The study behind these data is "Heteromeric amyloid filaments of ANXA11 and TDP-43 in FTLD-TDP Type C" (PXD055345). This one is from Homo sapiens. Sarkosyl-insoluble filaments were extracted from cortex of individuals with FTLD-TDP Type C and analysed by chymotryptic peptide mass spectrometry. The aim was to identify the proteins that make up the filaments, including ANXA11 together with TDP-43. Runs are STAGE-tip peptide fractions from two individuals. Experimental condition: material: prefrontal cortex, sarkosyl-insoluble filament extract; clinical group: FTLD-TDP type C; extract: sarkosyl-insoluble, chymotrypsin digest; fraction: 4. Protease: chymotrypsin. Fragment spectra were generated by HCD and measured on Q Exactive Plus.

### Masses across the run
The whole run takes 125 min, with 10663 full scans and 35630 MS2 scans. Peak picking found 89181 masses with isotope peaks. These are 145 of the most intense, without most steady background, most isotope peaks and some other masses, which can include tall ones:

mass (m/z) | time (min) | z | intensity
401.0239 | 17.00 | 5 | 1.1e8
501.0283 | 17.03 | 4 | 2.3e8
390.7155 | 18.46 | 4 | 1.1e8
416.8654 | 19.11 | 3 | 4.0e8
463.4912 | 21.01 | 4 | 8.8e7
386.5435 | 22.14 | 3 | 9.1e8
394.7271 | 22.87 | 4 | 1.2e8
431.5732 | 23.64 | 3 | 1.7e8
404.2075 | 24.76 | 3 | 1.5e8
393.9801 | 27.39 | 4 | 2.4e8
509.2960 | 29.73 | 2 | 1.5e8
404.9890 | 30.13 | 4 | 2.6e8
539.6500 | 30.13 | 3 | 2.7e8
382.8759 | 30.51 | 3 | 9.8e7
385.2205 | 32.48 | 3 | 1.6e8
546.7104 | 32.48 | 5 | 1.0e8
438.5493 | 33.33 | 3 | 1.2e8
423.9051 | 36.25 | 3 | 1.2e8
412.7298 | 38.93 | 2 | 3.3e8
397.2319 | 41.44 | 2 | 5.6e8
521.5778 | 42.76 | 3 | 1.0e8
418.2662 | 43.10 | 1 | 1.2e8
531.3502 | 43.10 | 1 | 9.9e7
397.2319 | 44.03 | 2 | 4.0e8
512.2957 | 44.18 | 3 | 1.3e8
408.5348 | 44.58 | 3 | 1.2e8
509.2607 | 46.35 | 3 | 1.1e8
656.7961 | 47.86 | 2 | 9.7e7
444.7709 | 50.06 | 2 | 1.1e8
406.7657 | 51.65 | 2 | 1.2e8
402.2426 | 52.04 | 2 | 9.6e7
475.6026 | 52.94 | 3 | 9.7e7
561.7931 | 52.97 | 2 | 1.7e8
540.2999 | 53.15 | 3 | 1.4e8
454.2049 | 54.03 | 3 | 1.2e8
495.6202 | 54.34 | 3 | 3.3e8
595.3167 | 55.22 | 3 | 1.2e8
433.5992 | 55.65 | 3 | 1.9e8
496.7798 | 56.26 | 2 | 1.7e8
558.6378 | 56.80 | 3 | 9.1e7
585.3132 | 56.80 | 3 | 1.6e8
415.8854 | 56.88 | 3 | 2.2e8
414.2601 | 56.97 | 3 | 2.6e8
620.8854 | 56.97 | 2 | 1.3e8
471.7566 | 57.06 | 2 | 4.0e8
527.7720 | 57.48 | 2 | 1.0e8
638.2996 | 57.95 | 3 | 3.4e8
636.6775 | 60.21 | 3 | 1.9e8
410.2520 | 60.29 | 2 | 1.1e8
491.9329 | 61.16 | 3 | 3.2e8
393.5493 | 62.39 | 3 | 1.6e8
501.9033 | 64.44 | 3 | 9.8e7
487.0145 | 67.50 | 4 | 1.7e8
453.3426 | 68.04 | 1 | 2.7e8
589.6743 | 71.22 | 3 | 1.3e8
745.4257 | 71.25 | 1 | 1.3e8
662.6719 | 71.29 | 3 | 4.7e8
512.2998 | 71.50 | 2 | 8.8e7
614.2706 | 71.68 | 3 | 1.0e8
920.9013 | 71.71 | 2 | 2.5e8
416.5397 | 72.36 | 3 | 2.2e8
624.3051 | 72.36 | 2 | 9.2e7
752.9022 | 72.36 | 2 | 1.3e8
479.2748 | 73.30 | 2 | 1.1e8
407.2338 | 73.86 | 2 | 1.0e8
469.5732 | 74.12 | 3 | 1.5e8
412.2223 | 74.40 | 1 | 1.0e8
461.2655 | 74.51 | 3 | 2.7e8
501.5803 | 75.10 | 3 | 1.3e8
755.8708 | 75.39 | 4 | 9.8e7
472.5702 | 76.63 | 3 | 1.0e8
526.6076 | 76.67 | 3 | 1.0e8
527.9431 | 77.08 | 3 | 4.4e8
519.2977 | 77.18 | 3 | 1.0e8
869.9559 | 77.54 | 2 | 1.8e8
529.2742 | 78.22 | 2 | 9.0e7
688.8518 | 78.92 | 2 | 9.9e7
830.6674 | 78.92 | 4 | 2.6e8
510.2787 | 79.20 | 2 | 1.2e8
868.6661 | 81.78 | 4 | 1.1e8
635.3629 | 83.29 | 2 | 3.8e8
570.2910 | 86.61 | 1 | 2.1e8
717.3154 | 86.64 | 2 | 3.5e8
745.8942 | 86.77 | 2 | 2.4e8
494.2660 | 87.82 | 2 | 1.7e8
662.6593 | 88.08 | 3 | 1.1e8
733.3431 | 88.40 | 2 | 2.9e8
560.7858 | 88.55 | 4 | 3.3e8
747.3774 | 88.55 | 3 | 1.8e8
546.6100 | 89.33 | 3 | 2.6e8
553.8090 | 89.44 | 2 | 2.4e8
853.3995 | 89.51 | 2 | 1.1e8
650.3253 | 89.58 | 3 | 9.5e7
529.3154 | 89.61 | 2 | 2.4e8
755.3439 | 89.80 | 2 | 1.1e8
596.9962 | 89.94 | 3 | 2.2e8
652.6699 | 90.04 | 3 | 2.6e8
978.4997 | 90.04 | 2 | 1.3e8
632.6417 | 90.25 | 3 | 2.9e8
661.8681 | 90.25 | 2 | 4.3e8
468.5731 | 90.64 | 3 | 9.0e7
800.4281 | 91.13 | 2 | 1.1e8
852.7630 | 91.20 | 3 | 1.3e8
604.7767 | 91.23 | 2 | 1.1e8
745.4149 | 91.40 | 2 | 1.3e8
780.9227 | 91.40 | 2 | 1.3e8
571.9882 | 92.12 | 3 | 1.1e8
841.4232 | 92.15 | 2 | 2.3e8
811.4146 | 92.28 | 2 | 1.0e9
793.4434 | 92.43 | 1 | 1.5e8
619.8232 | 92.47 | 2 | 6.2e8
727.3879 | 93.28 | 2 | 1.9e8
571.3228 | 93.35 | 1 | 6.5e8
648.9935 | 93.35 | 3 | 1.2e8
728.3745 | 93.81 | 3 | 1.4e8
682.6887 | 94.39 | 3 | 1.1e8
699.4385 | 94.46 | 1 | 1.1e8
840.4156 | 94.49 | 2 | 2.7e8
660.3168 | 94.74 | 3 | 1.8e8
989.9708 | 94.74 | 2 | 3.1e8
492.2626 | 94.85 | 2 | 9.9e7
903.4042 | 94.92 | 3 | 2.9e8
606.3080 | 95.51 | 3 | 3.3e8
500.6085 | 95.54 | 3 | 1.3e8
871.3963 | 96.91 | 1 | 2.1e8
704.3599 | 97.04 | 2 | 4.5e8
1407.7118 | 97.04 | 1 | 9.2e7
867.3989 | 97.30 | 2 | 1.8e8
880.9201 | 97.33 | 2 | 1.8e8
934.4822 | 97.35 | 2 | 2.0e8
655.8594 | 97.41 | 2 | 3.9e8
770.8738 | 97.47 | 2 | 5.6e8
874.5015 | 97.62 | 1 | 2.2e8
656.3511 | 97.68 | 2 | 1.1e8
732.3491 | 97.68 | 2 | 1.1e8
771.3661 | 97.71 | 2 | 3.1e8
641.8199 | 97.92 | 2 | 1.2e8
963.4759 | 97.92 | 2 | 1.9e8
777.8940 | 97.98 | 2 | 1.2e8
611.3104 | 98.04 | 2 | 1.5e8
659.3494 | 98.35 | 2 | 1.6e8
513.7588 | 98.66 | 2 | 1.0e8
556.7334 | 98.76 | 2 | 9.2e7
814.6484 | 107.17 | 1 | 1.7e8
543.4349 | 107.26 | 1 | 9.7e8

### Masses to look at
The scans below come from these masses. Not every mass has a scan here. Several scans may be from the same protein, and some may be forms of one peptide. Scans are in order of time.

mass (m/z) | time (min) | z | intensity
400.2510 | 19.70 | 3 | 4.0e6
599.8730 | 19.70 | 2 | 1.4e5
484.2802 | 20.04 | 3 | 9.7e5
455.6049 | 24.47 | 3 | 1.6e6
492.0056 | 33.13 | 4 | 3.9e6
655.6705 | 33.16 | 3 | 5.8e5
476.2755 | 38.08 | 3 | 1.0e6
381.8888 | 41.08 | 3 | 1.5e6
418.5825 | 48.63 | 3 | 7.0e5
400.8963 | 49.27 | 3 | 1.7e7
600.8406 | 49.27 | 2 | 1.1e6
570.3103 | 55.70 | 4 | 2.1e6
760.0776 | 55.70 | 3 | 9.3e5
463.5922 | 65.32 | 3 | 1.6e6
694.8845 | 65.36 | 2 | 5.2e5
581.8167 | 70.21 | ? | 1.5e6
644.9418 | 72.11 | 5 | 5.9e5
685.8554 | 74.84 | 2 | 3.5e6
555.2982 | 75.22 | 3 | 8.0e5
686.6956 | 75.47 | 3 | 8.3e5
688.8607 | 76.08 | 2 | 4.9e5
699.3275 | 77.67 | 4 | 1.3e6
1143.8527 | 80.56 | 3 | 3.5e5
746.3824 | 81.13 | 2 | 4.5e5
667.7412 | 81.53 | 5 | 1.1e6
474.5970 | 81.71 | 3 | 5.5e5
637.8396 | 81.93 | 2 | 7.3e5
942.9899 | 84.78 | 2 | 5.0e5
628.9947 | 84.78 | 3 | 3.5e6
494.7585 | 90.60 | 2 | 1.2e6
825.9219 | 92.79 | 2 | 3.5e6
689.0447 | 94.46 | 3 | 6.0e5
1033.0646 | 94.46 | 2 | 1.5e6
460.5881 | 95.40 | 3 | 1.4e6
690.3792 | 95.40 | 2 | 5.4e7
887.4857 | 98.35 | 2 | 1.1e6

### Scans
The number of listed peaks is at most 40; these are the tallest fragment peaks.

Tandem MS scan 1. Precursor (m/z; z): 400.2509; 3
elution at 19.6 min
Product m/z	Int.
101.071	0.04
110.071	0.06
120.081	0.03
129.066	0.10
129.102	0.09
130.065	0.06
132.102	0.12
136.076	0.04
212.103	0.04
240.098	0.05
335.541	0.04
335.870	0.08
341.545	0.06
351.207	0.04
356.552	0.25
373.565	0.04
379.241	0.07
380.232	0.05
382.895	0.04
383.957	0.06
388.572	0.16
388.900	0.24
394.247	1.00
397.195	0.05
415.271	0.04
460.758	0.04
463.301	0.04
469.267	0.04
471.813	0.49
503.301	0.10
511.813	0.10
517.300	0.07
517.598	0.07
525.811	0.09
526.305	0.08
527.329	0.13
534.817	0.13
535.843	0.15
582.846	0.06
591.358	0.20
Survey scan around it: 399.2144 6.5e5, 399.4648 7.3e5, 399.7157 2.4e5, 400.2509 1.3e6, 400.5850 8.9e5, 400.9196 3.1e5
First choice: QQGVRKRTLL - 0.90
Peak assignments: 132.102 [y1]; 471.813 [y8++]; 535.843 [y9++]; 463.301 [y8-NH3++]; 527.329 [y9-NH3++]; 240.098 [b2-NH3]; 469.267 [b8-NH3++]; 525.811 [b9-NH3++]; 101.071 [a1]; 394.247 [p-H2O+++]

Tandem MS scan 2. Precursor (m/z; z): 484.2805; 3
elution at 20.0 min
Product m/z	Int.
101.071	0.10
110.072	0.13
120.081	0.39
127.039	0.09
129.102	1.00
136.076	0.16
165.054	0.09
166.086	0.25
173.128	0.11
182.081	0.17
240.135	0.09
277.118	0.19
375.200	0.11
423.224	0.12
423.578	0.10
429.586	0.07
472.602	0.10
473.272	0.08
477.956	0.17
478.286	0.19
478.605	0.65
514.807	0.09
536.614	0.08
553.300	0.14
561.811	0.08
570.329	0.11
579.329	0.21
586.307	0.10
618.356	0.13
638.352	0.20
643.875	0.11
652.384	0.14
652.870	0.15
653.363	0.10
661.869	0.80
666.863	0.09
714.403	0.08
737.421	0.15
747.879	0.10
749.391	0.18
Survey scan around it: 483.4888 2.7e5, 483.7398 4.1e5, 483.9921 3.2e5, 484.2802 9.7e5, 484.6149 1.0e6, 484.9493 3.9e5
First choice: KSLQEKVSKKEF - 0.99
Peak assignments: 166.086 [y1]; 423.224 [y3]; 638.352 [y5]; 737.421 [y6]; 561.811 [y9++]; 618.356 [y10++]; 661.869 [y11++]; 514.807 [b9++]; 277.118 [y2-H2O]; 553.300 [y9-NH3++]; 652.870 [y11-H2O++]; 653.363 [y11-NH3++]; 478.605 [p-NH3+++]; 473.272 [SKKE internal]; 101.071 [immonium Q]; 120.081 [immonium F]

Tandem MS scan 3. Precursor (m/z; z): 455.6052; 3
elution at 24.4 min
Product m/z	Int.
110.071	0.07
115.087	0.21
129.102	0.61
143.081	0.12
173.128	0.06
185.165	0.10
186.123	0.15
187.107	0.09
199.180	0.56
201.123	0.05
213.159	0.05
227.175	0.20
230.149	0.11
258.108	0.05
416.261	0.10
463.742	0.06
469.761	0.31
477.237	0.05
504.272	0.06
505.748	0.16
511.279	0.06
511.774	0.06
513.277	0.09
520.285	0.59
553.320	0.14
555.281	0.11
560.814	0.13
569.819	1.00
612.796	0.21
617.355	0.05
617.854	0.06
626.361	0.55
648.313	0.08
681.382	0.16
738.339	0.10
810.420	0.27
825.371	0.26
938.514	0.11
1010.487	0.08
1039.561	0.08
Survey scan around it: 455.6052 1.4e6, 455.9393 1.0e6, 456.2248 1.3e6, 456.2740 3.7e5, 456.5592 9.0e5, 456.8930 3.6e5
First choice: ILVTKEQHRQL - 0.99
Peak assignments: 416.261 [y3]; 553.320 [y4]; 681.382 [y5]; 810.420 [y6]; 938.514 [y7]; 469.761 [y7++]; 1039.561 [y8]; 520.285 [y8++]; 569.819 [y9++]; 626.361 [y10++]; 227.175 [b2]; 617.355 [b10++]; 511.279 [y8-H2O++]; 511.774 [y8-NH3++]; 560.814 [y9-H2O++]; 199.180 [a2]; 173.128 [VT-CO internal]; 185.165 [LV-CO internal]; 201.123 [VT internal]; 213.159 [LV internal]; 230.149 [TK internal]; 110.071 [immonium H]; 617.854 [b10++ 13C]
Probable second peptide in the scan: AADVGKSGTEREF (3+, m/z 456.22): 143.081 [b2]; 258.108 [b3]; 738.339 [y6]; 825.371 [y7]; 1010.487 [y9]

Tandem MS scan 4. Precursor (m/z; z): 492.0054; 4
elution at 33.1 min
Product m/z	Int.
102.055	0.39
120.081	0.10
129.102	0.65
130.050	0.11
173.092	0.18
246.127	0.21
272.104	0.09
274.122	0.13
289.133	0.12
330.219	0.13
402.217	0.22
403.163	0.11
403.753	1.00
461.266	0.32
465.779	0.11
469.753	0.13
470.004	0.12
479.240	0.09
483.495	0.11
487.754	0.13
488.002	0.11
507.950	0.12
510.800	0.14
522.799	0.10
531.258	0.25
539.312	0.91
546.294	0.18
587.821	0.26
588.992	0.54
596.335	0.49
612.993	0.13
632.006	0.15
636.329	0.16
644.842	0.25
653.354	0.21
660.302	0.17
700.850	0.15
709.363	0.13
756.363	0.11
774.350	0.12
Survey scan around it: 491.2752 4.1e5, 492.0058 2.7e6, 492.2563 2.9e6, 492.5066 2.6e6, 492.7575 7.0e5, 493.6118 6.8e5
First choice: KC[Carbamidomethyl]LEENNGVDKRVTRF - 0.70 or KC[Carbamidomethyl]IEENNGVDKRISRF - 0.30
Peak assignments (first sequence): 403.753 [y6++]; 461.266 [y7++]; 510.800 [y8++]; 539.312 [y9++]; 596.335 [y10++]; 653.354 [y11++]; 289.133 [b2]; 402.217 [b3]; 531.258 [b4]; 660.302 [b5]; 774.350 [b6]; 587.821 [y10-NH3++]; 644.842 [y11-NH3++]; 709.363 [y12-NH3++]; 272.104 [b2-NH3]; 246.127 [C[Carbamidomethyl]L-CO internal]; 274.122 [C[Carbamidomethyl]L internal]; 403.163 [C[Carbamidomethyl]LE internal]; 102.055 [immonium E]; 120.081 [immonium F]

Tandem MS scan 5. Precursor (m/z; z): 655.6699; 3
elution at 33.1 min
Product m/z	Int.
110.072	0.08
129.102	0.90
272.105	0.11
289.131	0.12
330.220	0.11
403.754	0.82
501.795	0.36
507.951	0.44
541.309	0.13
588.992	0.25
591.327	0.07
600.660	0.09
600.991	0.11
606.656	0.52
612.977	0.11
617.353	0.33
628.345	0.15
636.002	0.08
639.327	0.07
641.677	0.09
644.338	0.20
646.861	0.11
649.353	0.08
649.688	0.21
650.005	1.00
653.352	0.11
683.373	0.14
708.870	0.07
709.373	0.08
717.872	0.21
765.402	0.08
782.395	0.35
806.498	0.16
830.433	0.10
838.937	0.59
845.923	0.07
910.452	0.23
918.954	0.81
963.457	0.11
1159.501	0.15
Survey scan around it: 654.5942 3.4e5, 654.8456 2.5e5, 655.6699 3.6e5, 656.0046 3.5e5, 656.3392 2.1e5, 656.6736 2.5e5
First choice: KC[Carbamidomethyl]LEENNGVDKRVTRF - 0.60 or KC[Carbamidomethyl]IEENNGVDKRISRF - 0.25
Peak assignments (first sequence): 806.498 [y6]; 403.754 [y6++]; 653.352 [y11++]; 717.872 [y12++]; 782.395 [y13++]; 838.937 [y14++]; 918.954 [y15++]; 289.131 [b2]; 1159.501 [b10]; 501.795 [y8-H2O++]; 708.870 [y12-H2O++]; 272.105 [b2-NH3]; 709.373 [y12-H2O++ 13C]

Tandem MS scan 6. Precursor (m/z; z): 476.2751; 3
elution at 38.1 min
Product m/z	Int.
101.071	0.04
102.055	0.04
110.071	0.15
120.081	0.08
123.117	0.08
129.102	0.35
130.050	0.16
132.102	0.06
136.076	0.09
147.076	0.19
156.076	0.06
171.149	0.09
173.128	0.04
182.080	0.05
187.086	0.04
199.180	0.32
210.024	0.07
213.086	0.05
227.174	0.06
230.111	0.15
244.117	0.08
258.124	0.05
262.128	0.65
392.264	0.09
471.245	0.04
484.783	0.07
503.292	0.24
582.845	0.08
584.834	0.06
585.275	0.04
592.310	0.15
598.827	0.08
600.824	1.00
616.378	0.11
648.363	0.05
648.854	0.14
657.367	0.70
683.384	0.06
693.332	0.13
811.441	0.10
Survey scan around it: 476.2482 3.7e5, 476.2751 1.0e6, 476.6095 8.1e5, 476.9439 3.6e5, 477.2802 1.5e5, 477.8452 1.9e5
First choice: IIGRGGEQISRIQ - 0.99
Peak assignments: 147.076 [y1]; 503.292 [y4]; 616.378 [y5]; 600.824 [y11++]; 657.367 [y12++]; 227.174 [b2]; 683.384 [b7]; 811.441 [b8]; 130.050 [y1-NH3]; 592.310 [y11-NH3++]; 648.363 [y12-H2O++]; 648.854 [y12-NH3++]; 199.180 [a2]; 101.071 [immonium Q]; 102.055 [immonium E]

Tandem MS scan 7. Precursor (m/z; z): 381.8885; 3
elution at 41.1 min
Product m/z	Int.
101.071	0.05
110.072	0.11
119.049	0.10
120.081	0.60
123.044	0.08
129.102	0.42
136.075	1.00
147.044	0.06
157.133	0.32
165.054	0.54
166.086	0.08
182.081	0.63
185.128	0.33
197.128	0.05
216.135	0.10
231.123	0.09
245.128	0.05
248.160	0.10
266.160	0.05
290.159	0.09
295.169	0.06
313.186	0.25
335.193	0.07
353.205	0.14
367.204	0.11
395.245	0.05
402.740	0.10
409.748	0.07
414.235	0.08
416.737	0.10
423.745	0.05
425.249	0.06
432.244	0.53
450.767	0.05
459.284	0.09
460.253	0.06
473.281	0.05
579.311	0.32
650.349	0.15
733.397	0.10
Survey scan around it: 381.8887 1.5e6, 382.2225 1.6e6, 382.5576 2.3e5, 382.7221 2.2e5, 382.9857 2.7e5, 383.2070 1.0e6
First choice: KHDKLVQLY - 0.90
Peak assignments: 182.081 [y1]; 295.169 [y2]; 266.160 [b2]; 425.249 [b7++]; 416.737 [b7-NH3++]; 473.281 [b8-NH3++]; 101.071 [immonium Q]; 110.072 [immonium H]; 136.075 [immonium Y]

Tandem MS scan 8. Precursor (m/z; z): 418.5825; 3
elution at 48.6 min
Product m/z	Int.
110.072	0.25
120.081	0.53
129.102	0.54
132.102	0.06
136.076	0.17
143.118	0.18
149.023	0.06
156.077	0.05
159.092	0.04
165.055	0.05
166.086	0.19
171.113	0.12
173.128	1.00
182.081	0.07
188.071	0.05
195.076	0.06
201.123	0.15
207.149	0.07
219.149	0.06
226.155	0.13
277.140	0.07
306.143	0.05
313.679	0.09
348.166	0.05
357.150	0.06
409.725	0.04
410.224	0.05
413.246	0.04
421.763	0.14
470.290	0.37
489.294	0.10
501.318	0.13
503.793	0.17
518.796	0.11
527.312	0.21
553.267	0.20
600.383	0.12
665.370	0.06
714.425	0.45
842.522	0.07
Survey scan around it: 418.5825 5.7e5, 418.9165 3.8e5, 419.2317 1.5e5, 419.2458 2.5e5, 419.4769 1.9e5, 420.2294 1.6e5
First choice: SLNPKNVNRVL - 0.99
Peak assignments: 132.102 [y1]; 501.318 [y4]; 600.383 [y5]; 714.425 [y6]; 842.522 [y7]; 421.763 [y7++]; 470.290 [y8++]; 527.312 [y9++]; 201.123 [b2]; 413.246 [y7-NH3++]; 518.796 [y9-NH3++]; 173.128 [a2]; 226.155 [PK internal]

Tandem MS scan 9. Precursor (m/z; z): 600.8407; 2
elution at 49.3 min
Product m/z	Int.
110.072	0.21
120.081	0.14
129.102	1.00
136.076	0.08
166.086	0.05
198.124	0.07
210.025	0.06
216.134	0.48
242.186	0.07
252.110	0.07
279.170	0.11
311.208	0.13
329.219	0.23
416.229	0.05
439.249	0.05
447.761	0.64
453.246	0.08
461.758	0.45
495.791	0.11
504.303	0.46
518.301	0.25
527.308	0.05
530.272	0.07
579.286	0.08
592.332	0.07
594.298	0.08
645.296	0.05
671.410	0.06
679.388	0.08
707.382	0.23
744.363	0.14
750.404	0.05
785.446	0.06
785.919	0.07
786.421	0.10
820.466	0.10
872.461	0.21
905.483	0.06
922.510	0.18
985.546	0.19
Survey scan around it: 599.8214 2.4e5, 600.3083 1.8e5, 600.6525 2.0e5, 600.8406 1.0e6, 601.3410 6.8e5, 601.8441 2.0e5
First choice: SKIKVDNHLF - 0.99
Peak assignments: 166.086 [y1]; 279.170 [y2]; 416.229 [y3]; 530.272 [y4]; 645.296 [y5]; 744.363 [y6]; 872.461 [y7]; 985.546 [y8]; 216.134 [b2]; 329.219 [b3]; 671.410 [b6]; 785.446 [b7]; 922.510 [b8]; 461.758 [b8++]; 518.301 [b9++]; 198.124 [b2-H2O]; 311.208 [b3-H2O]; 905.483 [b8-NH3]; 453.246 [b8-NH3++]; 592.332 [p-NH3++]; 242.186 [KI internal]; 252.110 [NH internal]; 110.072 [immonium H]; 120.081 [immonium F]

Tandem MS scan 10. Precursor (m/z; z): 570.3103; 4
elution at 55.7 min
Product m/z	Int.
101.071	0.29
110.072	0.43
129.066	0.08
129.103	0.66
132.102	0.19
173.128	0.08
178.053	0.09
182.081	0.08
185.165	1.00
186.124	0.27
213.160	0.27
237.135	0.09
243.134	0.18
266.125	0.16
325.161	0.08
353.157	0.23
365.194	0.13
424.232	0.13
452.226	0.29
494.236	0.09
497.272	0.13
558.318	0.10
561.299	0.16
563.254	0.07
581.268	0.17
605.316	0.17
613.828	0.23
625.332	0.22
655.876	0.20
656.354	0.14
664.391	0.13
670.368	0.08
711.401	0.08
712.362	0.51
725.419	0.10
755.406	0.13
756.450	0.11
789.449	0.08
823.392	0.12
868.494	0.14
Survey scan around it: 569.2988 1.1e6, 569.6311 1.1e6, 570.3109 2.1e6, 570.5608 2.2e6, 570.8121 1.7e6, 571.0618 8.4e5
First choice: VIGKGGENIKSINQQSGAHVEL - 0.90
Peak assignments: 132.102 [y1]; 497.272 [y4]; 625.332 [y6]; 712.362 [y7]; 213.160 [b2]; 755.406 [b8]; 868.494 [b9]; 655.876 [b13++]; 243.134 [y2-H2O]; 823.392 [y8-NH3]; 185.165 [a2]; 129.066 [GA internal]; 186.124 [GK internal]; 237.135 [HV internal]; 266.125 [GAH internal]; 353.157 [SGAH internal]; 365.194 [GAHV internal]; 101.071 [immonium Q]; 110.072 [immonium H]

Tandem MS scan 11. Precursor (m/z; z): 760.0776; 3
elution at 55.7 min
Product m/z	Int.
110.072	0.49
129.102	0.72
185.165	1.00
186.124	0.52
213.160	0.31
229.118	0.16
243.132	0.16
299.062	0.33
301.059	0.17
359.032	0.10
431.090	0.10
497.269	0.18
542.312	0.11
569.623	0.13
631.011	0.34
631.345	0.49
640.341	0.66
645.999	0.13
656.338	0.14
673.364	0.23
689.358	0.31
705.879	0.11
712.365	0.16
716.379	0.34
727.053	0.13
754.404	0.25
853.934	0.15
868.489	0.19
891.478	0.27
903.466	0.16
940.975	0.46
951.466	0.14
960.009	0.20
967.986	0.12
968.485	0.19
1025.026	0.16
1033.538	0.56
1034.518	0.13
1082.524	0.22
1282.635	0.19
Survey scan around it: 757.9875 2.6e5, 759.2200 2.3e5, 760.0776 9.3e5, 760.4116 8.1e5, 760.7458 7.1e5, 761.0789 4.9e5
Same neutral mass as scan 10, in a different charge state and at about the same time. Shared peaks include scan 10's b2, b9, y4 and y7.
First choice: VIGKGGENIKSINQQSGAHVEL - 0.90
Peak assignments: 497.269 [y4]; 712.365 [y7]; 968.485 [y9]; 1082.524 [y10]; 1282.635 [y12]; 705.879 [y13++]; 940.975 [y18++]; 1033.538 [y20++]; 689.358 [y20+++]; 727.053 [y21+++]; 213.160 [b2]; 868.489 [b9]; 542.312 [b11++]; 891.478 [b18++]; 960.009 [b19++]; 243.132 [y2-H2O]; 903.466 [y17-H2O++]; 1025.026 [y20-NH3++]; 185.165 [a2]; 754.404 [p-NH3+++]; 186.124 [GK internal]; 229.118 [VE internal]; 110.072 [immonium H]

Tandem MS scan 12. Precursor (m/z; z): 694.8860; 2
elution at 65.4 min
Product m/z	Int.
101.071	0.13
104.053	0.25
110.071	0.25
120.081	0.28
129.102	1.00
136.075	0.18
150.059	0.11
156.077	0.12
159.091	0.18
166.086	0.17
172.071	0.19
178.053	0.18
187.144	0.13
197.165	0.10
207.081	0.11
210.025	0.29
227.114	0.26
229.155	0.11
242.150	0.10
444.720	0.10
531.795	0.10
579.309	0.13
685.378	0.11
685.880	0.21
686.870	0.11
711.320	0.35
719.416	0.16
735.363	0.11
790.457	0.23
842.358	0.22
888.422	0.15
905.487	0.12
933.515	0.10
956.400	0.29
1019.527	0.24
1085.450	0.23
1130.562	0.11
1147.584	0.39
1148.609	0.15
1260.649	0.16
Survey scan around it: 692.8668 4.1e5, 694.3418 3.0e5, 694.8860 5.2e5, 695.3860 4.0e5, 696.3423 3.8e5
First choice: KIQNDAGVRIQF - 0.99
Peak assignments: 166.086 [y1]; 719.416 [y6]; 790.457 [y7]; 905.487 [y8]; 1019.527 [y9]; 1147.584 [y10]; 1130.562 [y10-NH3]; 685.880 [p-H2O++]; 101.071 [immonium Q]; 120.081 [immonium F]

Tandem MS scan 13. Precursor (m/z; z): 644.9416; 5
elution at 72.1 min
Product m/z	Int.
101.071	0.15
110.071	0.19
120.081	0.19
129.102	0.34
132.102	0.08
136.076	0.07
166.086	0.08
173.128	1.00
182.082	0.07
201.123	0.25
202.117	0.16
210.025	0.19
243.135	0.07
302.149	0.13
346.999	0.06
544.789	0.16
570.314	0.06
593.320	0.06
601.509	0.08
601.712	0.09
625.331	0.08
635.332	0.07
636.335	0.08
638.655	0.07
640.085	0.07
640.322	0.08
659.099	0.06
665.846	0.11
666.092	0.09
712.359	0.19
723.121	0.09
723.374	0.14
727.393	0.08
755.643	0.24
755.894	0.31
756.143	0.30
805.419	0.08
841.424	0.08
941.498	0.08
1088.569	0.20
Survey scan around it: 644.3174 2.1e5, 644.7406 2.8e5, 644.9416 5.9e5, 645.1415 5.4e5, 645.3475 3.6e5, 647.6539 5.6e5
First choice: TVPADKC[Carbamidomethyl]GLVIGKGGENIKSINQQSGAHVEL at M+1 - 0.55
Peak assignments: 132.102 [y1]; 625.331 [y6]; 712.359 [y7]; 201.123 [b2]; 727.393 [b15++]; 243.135 [y2-H2O]; 173.128 [a2]; 101.071 [immonium Q]; 110.071 [immonium H]

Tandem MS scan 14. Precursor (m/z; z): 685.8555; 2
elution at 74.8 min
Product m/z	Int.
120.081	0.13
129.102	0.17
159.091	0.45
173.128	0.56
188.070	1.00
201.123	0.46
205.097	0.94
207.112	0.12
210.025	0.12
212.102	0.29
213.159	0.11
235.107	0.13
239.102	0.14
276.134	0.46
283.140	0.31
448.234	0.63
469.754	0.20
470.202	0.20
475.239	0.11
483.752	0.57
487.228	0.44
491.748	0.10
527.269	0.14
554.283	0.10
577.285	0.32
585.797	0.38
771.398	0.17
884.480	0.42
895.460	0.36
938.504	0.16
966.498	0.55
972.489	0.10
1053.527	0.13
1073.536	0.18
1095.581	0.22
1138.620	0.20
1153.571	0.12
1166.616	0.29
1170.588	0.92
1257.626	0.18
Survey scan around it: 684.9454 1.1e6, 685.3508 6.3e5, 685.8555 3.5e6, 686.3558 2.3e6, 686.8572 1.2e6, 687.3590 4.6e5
First choice: ISPTERLSPNAW - 0.98
Peak assignments: 205.097 [y1]; 276.134 [y2]; 487.228 [y4]; 972.489 [y8]; 1073.536 [y9]; 1170.588 [y10]; 585.797 [y10++]; 1257.626 [y11]; 201.123 [b2]; 884.480 [b8]; 1095.581 [b10]; 1166.616 [b11]; 470.202 [y4-NH3]; 1153.571 [y10-NH3]; 577.285 [y10-NH3++]; 173.128 [a2]; 1138.620 [a11]; 212.102 [PN internal]; 283.140 [PNA internal]; 159.091 [immonium W]

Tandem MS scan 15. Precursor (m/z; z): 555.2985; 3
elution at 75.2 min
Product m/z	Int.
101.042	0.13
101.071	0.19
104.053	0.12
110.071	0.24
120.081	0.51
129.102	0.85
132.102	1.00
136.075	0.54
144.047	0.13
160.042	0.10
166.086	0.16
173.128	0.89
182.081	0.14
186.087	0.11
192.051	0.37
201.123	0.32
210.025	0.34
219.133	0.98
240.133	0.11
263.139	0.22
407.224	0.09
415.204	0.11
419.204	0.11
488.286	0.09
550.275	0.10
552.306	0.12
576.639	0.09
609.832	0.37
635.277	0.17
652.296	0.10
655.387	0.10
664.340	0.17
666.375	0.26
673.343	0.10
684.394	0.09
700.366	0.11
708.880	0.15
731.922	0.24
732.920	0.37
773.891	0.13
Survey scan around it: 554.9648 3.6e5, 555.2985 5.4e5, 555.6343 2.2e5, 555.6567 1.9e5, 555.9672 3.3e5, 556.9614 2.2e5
First choice: RFDSEKLQVGQGVSL at M+1 - 0.90
Peak assignments: 132.102 [y1]; 219.133 [y2]; 419.204 [b3]; 635.277 [b5]; 673.343 [b12++]; 201.123 [y2-H2O]; 664.340 [b12-H2O++]; 101.071 [immonium Q]; 120.081 [immonium F]

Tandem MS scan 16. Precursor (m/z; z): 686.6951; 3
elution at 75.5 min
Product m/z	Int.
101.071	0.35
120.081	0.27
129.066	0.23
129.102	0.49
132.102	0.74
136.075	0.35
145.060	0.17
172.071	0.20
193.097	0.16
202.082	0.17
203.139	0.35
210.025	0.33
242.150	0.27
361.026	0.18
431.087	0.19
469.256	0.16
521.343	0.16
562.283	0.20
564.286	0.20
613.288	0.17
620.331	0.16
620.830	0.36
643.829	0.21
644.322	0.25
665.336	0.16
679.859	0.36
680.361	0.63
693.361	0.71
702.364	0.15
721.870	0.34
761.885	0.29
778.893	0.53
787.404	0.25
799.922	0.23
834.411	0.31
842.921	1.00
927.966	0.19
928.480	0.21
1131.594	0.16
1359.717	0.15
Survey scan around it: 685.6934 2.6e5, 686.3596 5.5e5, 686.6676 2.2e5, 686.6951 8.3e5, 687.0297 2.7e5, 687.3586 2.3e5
First choice: GYGVQKRPLDDGVGNQLGAL at M+1 - 0.90
Peak assignments: 132.102 [y1]; 203.139 [y2]; 643.829 [b12++]; 693.361 [b13++]; 721.870 [b14++]; 778.893 [b15++]; 842.921 [b16++]; 927.966 [b18++]; 242.150 [y3-H2O]; 834.411 [b16-NH3++]; 193.097 [a2]; 680.361 [p-H2O+++]; 129.066 [GA internal]; 172.071 [GN internal]; 101.071 [immonium Q]; 136.075 [immonium Y]

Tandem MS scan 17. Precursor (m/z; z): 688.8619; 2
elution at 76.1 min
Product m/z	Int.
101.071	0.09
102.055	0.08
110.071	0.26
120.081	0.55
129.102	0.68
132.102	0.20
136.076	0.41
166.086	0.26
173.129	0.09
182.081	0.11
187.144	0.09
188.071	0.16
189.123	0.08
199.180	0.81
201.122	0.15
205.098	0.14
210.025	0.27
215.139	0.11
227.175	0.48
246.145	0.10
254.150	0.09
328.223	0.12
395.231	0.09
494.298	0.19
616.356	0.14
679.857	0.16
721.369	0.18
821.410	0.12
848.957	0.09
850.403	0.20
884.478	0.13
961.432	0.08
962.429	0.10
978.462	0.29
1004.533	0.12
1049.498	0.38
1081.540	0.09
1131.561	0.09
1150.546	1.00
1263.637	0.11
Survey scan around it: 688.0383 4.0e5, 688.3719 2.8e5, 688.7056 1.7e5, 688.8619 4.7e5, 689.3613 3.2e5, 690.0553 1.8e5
First choice: ILTAQERDGFGGL - 0.99
Peak assignments: 132.102 [y1]; 189.123 [y2]; 246.145 [y3]; 721.369 [y7]; 850.403 [y8]; 978.462 [y9]; 1049.498 [y10]; 1150.546 [y11]; 1263.637 [y12]; 227.175 [b2]; 328.223 [b3]; 961.432 [y9-NH3]; 199.180 [a2]; 679.857 [p-H2O++]; 187.144 [LT-CO internal]; 205.098 [GF internal]; 215.139 [LT internal]; 101.071 [immonium Q]; 102.055 [immonium E]; 120.081 [immonium F]; 962.429 [y9-NH3 13C]

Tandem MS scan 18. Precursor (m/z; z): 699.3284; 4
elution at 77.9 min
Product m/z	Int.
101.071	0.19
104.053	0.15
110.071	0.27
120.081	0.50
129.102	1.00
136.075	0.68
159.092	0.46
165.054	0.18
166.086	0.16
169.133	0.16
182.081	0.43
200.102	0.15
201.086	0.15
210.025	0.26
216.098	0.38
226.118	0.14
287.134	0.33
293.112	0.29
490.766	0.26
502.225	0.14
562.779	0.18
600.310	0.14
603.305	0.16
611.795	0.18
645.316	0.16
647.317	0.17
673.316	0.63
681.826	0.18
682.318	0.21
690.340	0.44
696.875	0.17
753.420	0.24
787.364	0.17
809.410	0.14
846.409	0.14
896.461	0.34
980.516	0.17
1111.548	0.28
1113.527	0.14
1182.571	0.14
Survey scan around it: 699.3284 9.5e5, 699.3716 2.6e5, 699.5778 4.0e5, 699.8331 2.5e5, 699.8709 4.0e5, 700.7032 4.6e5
First choice: KKQSHAASAAPQASSPPDYTMAWAEY at M+1 - 0.60
Peak assignments: 182.081 [y1]; 129.102 [b2++]; 980.516 [b10]; 490.766 [b10++]; 1113.527 [b22++]; 293.112 [y2-H2O]; 287.134 [QAS internal]; 101.071 [immonium Q]; 104.053 [immonium M]; 110.071 [immonium H]; 136.075 [immonium Y]; 159.092 [immonium W]

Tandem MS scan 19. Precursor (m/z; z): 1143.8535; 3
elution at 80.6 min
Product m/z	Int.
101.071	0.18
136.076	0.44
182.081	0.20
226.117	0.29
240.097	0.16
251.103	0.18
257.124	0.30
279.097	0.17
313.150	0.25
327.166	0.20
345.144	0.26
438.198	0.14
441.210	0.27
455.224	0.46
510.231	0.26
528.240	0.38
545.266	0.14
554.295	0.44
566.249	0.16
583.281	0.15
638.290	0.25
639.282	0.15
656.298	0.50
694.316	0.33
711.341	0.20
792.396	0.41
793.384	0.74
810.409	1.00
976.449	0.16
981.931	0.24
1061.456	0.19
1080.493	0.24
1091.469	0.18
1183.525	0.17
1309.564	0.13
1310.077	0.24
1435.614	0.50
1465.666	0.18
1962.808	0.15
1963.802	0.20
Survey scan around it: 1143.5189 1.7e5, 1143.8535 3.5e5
First choice: QQPTQQVPSQQSQPQSSQPNYSKAWEDYY at M+2 - 0.85
Peak assignments: 182.081 [y1]; 345.144 [y2]; 1061.456 [y8]; 1435.614 [y11]; 981.931 [y16++]; 1309.564 [y22++]; 257.124 [b2]; 455.224 [b4]; 583.281 [b5]; 711.341 [b6]; 810.409 [b7]; 240.097 [b2-NH3]; 438.198 [b4-NH3]; 694.316 [b6-NH3]; 792.396 [b7-H2O]; 793.384 [b7-NH3]; 101.071 [a1]; 226.117 [QP internal]; 251.103 [YS internal]; 279.097 [DY internal]; 313.150 [PSQ internal]; 327.166 [QPT internal]; 441.210 [PSQQ internal]; 528.240 [PSQQS internal]; 554.295 [PTQQV internal]; 656.298 [PSQQSQ internal]; 136.076 [immonium Y]

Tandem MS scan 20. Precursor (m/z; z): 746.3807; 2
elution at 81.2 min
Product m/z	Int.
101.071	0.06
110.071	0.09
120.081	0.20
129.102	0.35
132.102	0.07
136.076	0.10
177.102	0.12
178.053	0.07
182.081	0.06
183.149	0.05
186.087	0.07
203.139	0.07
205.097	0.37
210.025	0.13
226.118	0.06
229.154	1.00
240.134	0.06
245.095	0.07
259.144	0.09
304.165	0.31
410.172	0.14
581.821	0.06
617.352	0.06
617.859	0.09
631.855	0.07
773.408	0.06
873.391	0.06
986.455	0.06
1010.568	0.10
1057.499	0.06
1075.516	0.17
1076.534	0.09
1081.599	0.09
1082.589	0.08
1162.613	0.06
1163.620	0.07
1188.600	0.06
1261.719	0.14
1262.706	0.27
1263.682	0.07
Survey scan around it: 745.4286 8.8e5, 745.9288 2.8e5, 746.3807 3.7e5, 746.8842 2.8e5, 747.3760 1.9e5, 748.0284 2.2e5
First choice: GFVIGNMKEQGQAL - 0.90
Peak assignments: 132.102 [y1]; 203.139 [y2]; 773.408 [y7]; 1075.516 [y10]; 1188.600 [y11]; 205.097 [b2]; 304.165 [b3]; 1057.499 [y10-H2O]; 177.102 [a2]; 101.071 [immonium Q]; 120.081 [immonium F]

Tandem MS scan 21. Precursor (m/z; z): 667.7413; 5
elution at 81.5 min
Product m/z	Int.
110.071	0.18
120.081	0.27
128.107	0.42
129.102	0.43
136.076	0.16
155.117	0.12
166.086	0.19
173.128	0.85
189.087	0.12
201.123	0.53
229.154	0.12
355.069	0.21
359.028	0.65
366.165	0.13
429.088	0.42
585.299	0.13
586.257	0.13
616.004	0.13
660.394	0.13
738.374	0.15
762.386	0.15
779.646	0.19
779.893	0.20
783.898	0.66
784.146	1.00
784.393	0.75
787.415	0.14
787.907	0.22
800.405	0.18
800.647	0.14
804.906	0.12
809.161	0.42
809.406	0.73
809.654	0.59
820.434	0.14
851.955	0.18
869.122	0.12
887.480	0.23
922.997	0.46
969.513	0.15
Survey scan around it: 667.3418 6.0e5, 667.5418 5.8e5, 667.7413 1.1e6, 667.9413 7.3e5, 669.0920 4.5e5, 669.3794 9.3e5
First choice: VTSTSDHFVEGQTVAAKVTNVDEEKQRMLL at M+2 - 0.85
Peak assignments: 660.394 [y5]; 738.374 [y12++]; 787.907 [y13++]; 851.955 [y14++]; 887.480 [y15++]; 922.997 [y16++]; 869.122 [y23+++]; 201.123 [b2]; 173.128 [a2]; 110.071 [immonium H]; 120.081 [immonium F]

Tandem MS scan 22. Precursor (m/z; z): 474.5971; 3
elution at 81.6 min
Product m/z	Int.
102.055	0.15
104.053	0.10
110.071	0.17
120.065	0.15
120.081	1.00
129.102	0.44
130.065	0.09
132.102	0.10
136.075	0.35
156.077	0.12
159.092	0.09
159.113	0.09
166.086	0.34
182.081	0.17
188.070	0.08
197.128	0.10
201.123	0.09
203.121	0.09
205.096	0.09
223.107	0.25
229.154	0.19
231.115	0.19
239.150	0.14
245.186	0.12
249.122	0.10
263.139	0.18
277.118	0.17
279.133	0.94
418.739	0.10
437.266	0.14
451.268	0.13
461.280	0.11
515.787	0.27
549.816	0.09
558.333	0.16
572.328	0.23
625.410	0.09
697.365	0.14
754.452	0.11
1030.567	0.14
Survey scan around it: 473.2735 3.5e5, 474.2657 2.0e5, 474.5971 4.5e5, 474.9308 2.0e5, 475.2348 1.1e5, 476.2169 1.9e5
First choice: VRKLQEFELPY - 0.99
Peak assignments: 182.081 [y1]; 279.133 [y2]; 625.410 [b5]; 754.452 [b6]; 451.268 [b7++]; 1030.567 [b8]; 515.787 [b8++]; 572.328 [b9++]; 239.150 [b2-NH3]; 120.081 [b2-NH3++]; 249.122 [EF-CO internal]; 277.118 [EF internal]; 102.055 [immonium E]; 136.075 [immonium Y]

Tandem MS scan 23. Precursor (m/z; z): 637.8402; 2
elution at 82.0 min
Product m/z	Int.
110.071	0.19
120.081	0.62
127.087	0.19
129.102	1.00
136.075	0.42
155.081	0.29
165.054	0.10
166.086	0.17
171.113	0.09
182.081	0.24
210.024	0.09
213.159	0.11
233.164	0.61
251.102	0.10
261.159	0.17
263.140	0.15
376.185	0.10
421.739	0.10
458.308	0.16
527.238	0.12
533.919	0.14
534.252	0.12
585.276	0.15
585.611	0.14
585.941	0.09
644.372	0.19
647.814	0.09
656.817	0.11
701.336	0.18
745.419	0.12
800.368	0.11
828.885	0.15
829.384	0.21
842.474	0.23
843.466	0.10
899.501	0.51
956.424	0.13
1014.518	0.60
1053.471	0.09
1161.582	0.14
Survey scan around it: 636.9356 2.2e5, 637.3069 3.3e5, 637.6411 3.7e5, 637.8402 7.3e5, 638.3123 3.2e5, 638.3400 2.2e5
First choice: IFDGPTGEGRLL - 0.99
Peak assignments: 458.308 [y4]; 644.372 [y6]; 745.419 [y7]; 842.474 [y8]; 421.739 [y8++]; 899.501 [y9]; 1014.518 [y10]; 1161.582 [y11]; 261.159 [b2]; 376.185 [b3]; 233.164 [a2]; 127.087 [GP-CO internal]; 155.081 [GP internal]; 120.081 [immonium F]

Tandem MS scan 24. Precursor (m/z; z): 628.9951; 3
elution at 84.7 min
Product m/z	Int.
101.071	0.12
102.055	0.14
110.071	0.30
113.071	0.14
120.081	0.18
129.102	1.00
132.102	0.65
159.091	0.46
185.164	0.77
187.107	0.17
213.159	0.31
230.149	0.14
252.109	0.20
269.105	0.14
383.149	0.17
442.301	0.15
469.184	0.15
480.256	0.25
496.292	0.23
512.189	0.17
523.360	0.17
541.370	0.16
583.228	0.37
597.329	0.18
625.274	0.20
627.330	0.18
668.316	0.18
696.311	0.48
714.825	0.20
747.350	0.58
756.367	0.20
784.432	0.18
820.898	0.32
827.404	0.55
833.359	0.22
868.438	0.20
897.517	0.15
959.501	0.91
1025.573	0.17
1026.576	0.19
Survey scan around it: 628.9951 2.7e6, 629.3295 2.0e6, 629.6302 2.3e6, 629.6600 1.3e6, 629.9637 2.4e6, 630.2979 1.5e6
First choice: VIKTVSSEDVAEMHNIL - 0.99
Peak assignments: 132.102 [y1]; 496.292 [y4]; 627.330 [y5]; 756.367 [y6]; 827.404 [y7]; 213.159 [b2]; 442.301 [b4]; 541.370 [b5]; 959.501 [b9]; 480.256 [b9++]; 820.898 [b15++]; 523.360 [b5-H2O]; 868.438 [b16-H2O++]; 185.164 [a2]; 187.107 [VS internal]; 230.149 [KT internal]; 252.109 [HN internal]; 269.105 [MH internal]; 383.149 [MHN internal]; 469.184 [AEMH internal]; 512.189 [EMHN internal]; 102.055 [immonium E]; 110.071 [immonium H]

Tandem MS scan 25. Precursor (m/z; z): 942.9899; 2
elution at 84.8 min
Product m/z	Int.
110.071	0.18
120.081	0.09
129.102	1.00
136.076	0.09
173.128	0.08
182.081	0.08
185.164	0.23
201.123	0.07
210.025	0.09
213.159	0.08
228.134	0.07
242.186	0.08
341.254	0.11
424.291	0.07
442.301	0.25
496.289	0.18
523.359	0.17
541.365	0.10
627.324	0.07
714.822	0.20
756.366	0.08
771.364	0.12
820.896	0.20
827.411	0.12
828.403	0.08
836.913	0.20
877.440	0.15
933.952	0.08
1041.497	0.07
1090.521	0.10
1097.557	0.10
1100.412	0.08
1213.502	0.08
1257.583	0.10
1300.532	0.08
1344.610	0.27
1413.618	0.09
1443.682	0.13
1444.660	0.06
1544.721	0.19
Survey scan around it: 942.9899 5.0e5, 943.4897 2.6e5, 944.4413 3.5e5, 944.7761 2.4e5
The same neutral mass as scan 24, at another charge and at about the same time. Shared peaks include that scan's b2, b4, b5, b15++, y4, y5, y6 and y7.
First choice: VIKTVSSEDVAEMHNIL - 0.99
Peak assignments: 496.289 [y4]; 627.324 [y5]; 756.366 [y6]; 827.411 [y7]; 1041.497 [y9]; 1257.583 [y11]; 1344.610 [y12]; 1443.682 [y13]; 1544.721 [y14]; 836.913 [y15++]; 213.159 [b2]; 341.254 [b3]; 442.301 [b4]; 541.365 [b5]; 820.896 [b15++]; 877.440 [b16++]; 828.403 [y15-NH3++]; 424.291 [b4-H2O]; 523.359 [b5-H2O]; 185.164 [a2]; 173.128 [TV-CO internal]; 201.123 [TV internal]; 228.134 [NI internal]; 242.186 [IK internal]; 110.071 [immonium H]

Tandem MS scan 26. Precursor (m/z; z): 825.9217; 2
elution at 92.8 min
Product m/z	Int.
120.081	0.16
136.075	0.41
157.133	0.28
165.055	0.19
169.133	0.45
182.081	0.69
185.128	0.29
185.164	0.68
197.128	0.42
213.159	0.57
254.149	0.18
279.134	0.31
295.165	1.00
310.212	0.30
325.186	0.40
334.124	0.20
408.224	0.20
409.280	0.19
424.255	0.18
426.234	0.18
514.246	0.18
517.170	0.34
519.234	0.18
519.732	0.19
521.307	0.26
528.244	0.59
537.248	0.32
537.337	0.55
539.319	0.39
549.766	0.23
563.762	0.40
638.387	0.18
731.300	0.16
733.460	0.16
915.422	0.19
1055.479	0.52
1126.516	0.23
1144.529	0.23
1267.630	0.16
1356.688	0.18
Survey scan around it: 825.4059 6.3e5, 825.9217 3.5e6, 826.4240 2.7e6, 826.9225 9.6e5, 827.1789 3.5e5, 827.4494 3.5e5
First choice: VLPVGATINM[Oxidation]DGTALY - 0.90
Peak assignments: 182.081 [y1]; 295.165 [y2]; 213.159 [b2]; 310.212 [b3]; 409.280 [b4]; 537.337 [b6]; 638.387 [b7]; 1356.688 [b14]; 733.460 [b8-H2O]; 1267.630 [b13-H2O]; 185.164 [a2]; 254.149 [PVG internal]; 325.186 [PVGA internal]; 426.234 [PVGAT internal]; 539.319 [PVGATI internal]; 136.075 [immonium Y]

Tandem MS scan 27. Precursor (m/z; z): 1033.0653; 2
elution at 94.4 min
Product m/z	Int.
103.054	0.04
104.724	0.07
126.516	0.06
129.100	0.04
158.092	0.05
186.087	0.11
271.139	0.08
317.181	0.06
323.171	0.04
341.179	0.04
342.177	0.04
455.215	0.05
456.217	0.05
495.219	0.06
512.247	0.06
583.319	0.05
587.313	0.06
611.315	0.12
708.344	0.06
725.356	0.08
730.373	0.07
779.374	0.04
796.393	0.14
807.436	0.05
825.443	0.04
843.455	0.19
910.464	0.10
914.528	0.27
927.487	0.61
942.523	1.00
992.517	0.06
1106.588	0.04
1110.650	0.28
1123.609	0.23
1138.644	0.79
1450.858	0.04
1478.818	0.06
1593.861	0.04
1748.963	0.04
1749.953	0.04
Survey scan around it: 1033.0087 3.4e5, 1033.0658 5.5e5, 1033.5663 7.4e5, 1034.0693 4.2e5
First choice: TRITEELVPVPGSVNGVNAL - 0.90
Peak assignments: 317.181 [y3]; 587.313 [y6]; 927.487 [y10]; 1123.609 [y12]; 730.373 [b6]; 843.455 [b7]; 942.523 [b8]; 1138.644 [b10]; 1478.818 [b14]; 825.443 [b16++]; 1748.963 [b17]; 910.464 [y10-NH3]; 1106.588 [y12-NH3]; 583.319 [b5-H2O]; 914.528 [a8]; 1110.650 [a10]; 158.092 [NA-CO internal]; 186.087 [NA internal]; 271.139 [VNG internal]; 341.179 [VPGS internal]; 342.177 [GVNA internal]; 512.247 [PGSVNG internal]; 1749.953 [b17 13C]

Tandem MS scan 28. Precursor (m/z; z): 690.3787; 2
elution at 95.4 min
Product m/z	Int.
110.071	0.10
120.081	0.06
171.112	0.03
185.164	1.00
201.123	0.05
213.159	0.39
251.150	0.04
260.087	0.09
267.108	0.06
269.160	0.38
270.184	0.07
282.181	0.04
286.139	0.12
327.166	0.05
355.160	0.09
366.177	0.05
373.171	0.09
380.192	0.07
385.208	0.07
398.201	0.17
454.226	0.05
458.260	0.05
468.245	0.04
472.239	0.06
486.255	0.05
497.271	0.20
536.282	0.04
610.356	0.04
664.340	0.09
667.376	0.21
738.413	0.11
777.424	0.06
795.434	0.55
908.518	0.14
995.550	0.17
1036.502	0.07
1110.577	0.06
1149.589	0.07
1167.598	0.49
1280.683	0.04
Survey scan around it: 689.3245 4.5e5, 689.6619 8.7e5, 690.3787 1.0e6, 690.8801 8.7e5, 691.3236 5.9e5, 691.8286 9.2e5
First choice: VLGDSLGAGIVEHL - 0.99
Peak assignments: 269.160 [y2]; 398.201 [y3]; 497.271 [y4]; 610.356 [y5]; 667.376 [y6]; 738.413 [y7]; 795.434 [y8]; 908.518 [y9]; 995.550 [y10]; 1110.577 [y11]; 1167.598 [y12]; 1280.683 [y13]; 213.159 [b2]; 270.184 [b3]; 385.208 [b4]; 472.239 [b5]; 251.150 [y2-H2O]; 380.192 [y3-H2O]; 777.424 [y8-H2O]; 1149.589 [y12-H2O]; 454.226 [b5-H2O]; 185.164 [a2]; 171.112 [LG internal]; 201.123 [SL internal]; 260.087 [GDS internal]; 267.108 [EH internal]; 286.139 [LGD internal]; 366.177 [VEH internal]; 373.171 [LGDS internal]; 110.071 [immonium H]

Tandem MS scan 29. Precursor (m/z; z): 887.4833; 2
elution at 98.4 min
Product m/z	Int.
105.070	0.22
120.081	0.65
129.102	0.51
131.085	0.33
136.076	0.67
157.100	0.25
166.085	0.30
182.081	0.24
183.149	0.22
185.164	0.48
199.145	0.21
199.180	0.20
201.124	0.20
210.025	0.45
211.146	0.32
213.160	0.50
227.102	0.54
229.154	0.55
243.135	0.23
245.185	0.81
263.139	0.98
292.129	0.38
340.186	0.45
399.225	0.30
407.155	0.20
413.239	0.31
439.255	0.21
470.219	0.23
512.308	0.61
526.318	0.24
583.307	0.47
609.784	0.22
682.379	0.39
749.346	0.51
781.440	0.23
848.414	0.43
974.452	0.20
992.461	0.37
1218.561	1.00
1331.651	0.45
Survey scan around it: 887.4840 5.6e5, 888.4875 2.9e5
First choice: YQDSVGVVGSPEIVVLL - 0.99
Peak assignments: 245.185 [y2]; 292.129 [b2]; 407.155 [b3]; 749.346 [b7]; 848.414 [b8]; 992.461 [b10]; 1218.561 [b12]; 1331.651 [b13]; 974.452 [b10-H2O]; 340.186 [PEI internal]; 439.255 [PEIV internal]; 136.076 [immonium Y]

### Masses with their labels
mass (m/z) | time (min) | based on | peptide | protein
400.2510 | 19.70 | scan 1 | QQGVRKRTLL | SLC1A3
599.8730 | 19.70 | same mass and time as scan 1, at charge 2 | QQGVRKRTLL | SLC1A3
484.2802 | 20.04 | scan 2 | KSLQEKVSKKEF | SNX17
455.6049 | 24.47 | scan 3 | ILVTKEQHRQL | SNX17
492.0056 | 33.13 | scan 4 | KC[Carbamidomethyl]LEENNGVDKRVTRF (uncertain) | SLC1A3, if the peptide is right
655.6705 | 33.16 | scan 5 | KC[Carbamidomethyl]LEENNGVDKRVTRF (uncertain) | SLC1A3, if the peptide is right
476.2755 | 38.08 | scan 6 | IIGRGGEQISRIQ | FUBP3 (or a close relative)
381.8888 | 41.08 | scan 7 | KHDKLVQLY | FYN
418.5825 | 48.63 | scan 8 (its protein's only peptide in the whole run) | SLNPKNVNRVL | PDCD11 (rests on one peptide)
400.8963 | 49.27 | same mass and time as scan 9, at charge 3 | SKIKVDNHLF | PIP4K2B (or a close relative)
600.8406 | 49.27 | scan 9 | SKIKVDNHLF | PIP4K2B (or a close relative)
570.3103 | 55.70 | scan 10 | VIGKGGENIKSINQQSGAHVEL | FUBP3
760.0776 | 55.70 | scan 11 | VIGKGGENIKSINQQSGAHVEL | FUBP3
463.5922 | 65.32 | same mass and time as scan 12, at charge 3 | KIQNDAGVRIQF | FUBP3 (or a close relative)
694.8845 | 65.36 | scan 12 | KIQNDAGVRIQF | FUBP3 (or a close relative)
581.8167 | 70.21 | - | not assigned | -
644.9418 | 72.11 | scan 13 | TVPADKC[Carbamidomethyl]GLVIGKGGENIKSINQQSGAHVEL at M+1 (uncertain) | FUBP3, if the peptide is right
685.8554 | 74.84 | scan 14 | ISPTERLSPNAW | DECR1
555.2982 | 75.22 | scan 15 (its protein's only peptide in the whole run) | RFDSEKLQVGQGVSL at M+1 | PDCD11 (rests on one peptide)
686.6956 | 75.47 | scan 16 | GYGVQKRPLDDGVGNQLGAL at M+1 | FUBP3
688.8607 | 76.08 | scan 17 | ILTAQERDGFGGL | FUBP3
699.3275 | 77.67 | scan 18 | KKQSHAASAAPQASSPPDYTMAWAEY at M+1 (uncertain) | FUBP3, if the peptide is right
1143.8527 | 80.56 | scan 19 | QQPTQQVPSQQSQPQSSQPNYSKAWEDYY at M+2 | FUBP3
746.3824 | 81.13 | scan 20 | GFVIGNMKEQGQAL | SLC1A3
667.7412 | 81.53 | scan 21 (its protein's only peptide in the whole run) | VTSTSDHFVEGQTVAAKVTNVDEEKQRMLL at M+2 | PDCD11 (rests on one peptide)
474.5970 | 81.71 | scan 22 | VRKLQEFELPY | SNX17
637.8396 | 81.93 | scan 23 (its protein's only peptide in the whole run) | IFDGPTGEGRLL | WDR36 (rests on one peptide)
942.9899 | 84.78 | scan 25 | VIKTVSSEDVAEMHNIL | PIP4K2B
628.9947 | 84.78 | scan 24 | VIKTVSSEDVAEMHNIL | PIP4K2B
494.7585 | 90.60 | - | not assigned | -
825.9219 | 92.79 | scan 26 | VLPVGATINM[Oxidation]DGTALY | SLC1A3 (or a close relative)
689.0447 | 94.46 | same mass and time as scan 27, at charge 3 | TRITEELVPVPGSVNGVNAL | SLC1A3
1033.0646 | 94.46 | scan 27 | TRITEELVPVPGSVNGVNAL | SLC1A3
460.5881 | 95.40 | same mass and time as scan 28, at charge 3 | VLGDSLGAGIVEHL | SLC1A3
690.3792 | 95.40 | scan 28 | VLGDSLGAGIVEHL | SLC1A3
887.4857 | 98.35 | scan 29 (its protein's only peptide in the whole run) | YQDSVGVVGSPEIVVLL | MEST (rests on one peptide)

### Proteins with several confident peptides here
- Scans 1, 20, 26, 27 and 28: 5 peptides of Excitatory amino acid transporter 1 (SLC1A3, P43003). These scans cover residues 19-28, 225-244, 254-267, 390-405 and 484-497 of its 542 residues. 1 of the peptides could also come from a close relative. Scans 4 and 5 may belong here too.
- Scans 2, 3 and 22: 3 peptides of Sorting nexin-17 (SNX17, Q15036). These scans cover residues 176-186 and 237-259 of its 470 residues.
- Scans 6, 10, 11, 12, 16, 17 and 19: 6 peptides of Far upstream element-binding protein 3 (FUBP3, Q96I24). These scans cover residues 52-71, 92-104, 278-289, 321-333, 369-390 and 496-524 of its 572 residues. 2 of the peptides could also come from a close relative. Scans 13 and 18 may belong here too.
- Scans 8, 15 and 21: 3 peptides of Protein RRP5 homolog (PDCD11, Q14690). These scans cover residues 169-179, 766-795 and 964-978 of its 1871 residues.
- Scans 9, 24 and 25: 2 peptides of Phosphatidylinositol 5-phosphate 4-kinase type-2 beta (PIP4K2B, P78356). These scans cover residues 75-84 and 148-164 of its 416 residues. 1 of the peptides could also come from a close relative.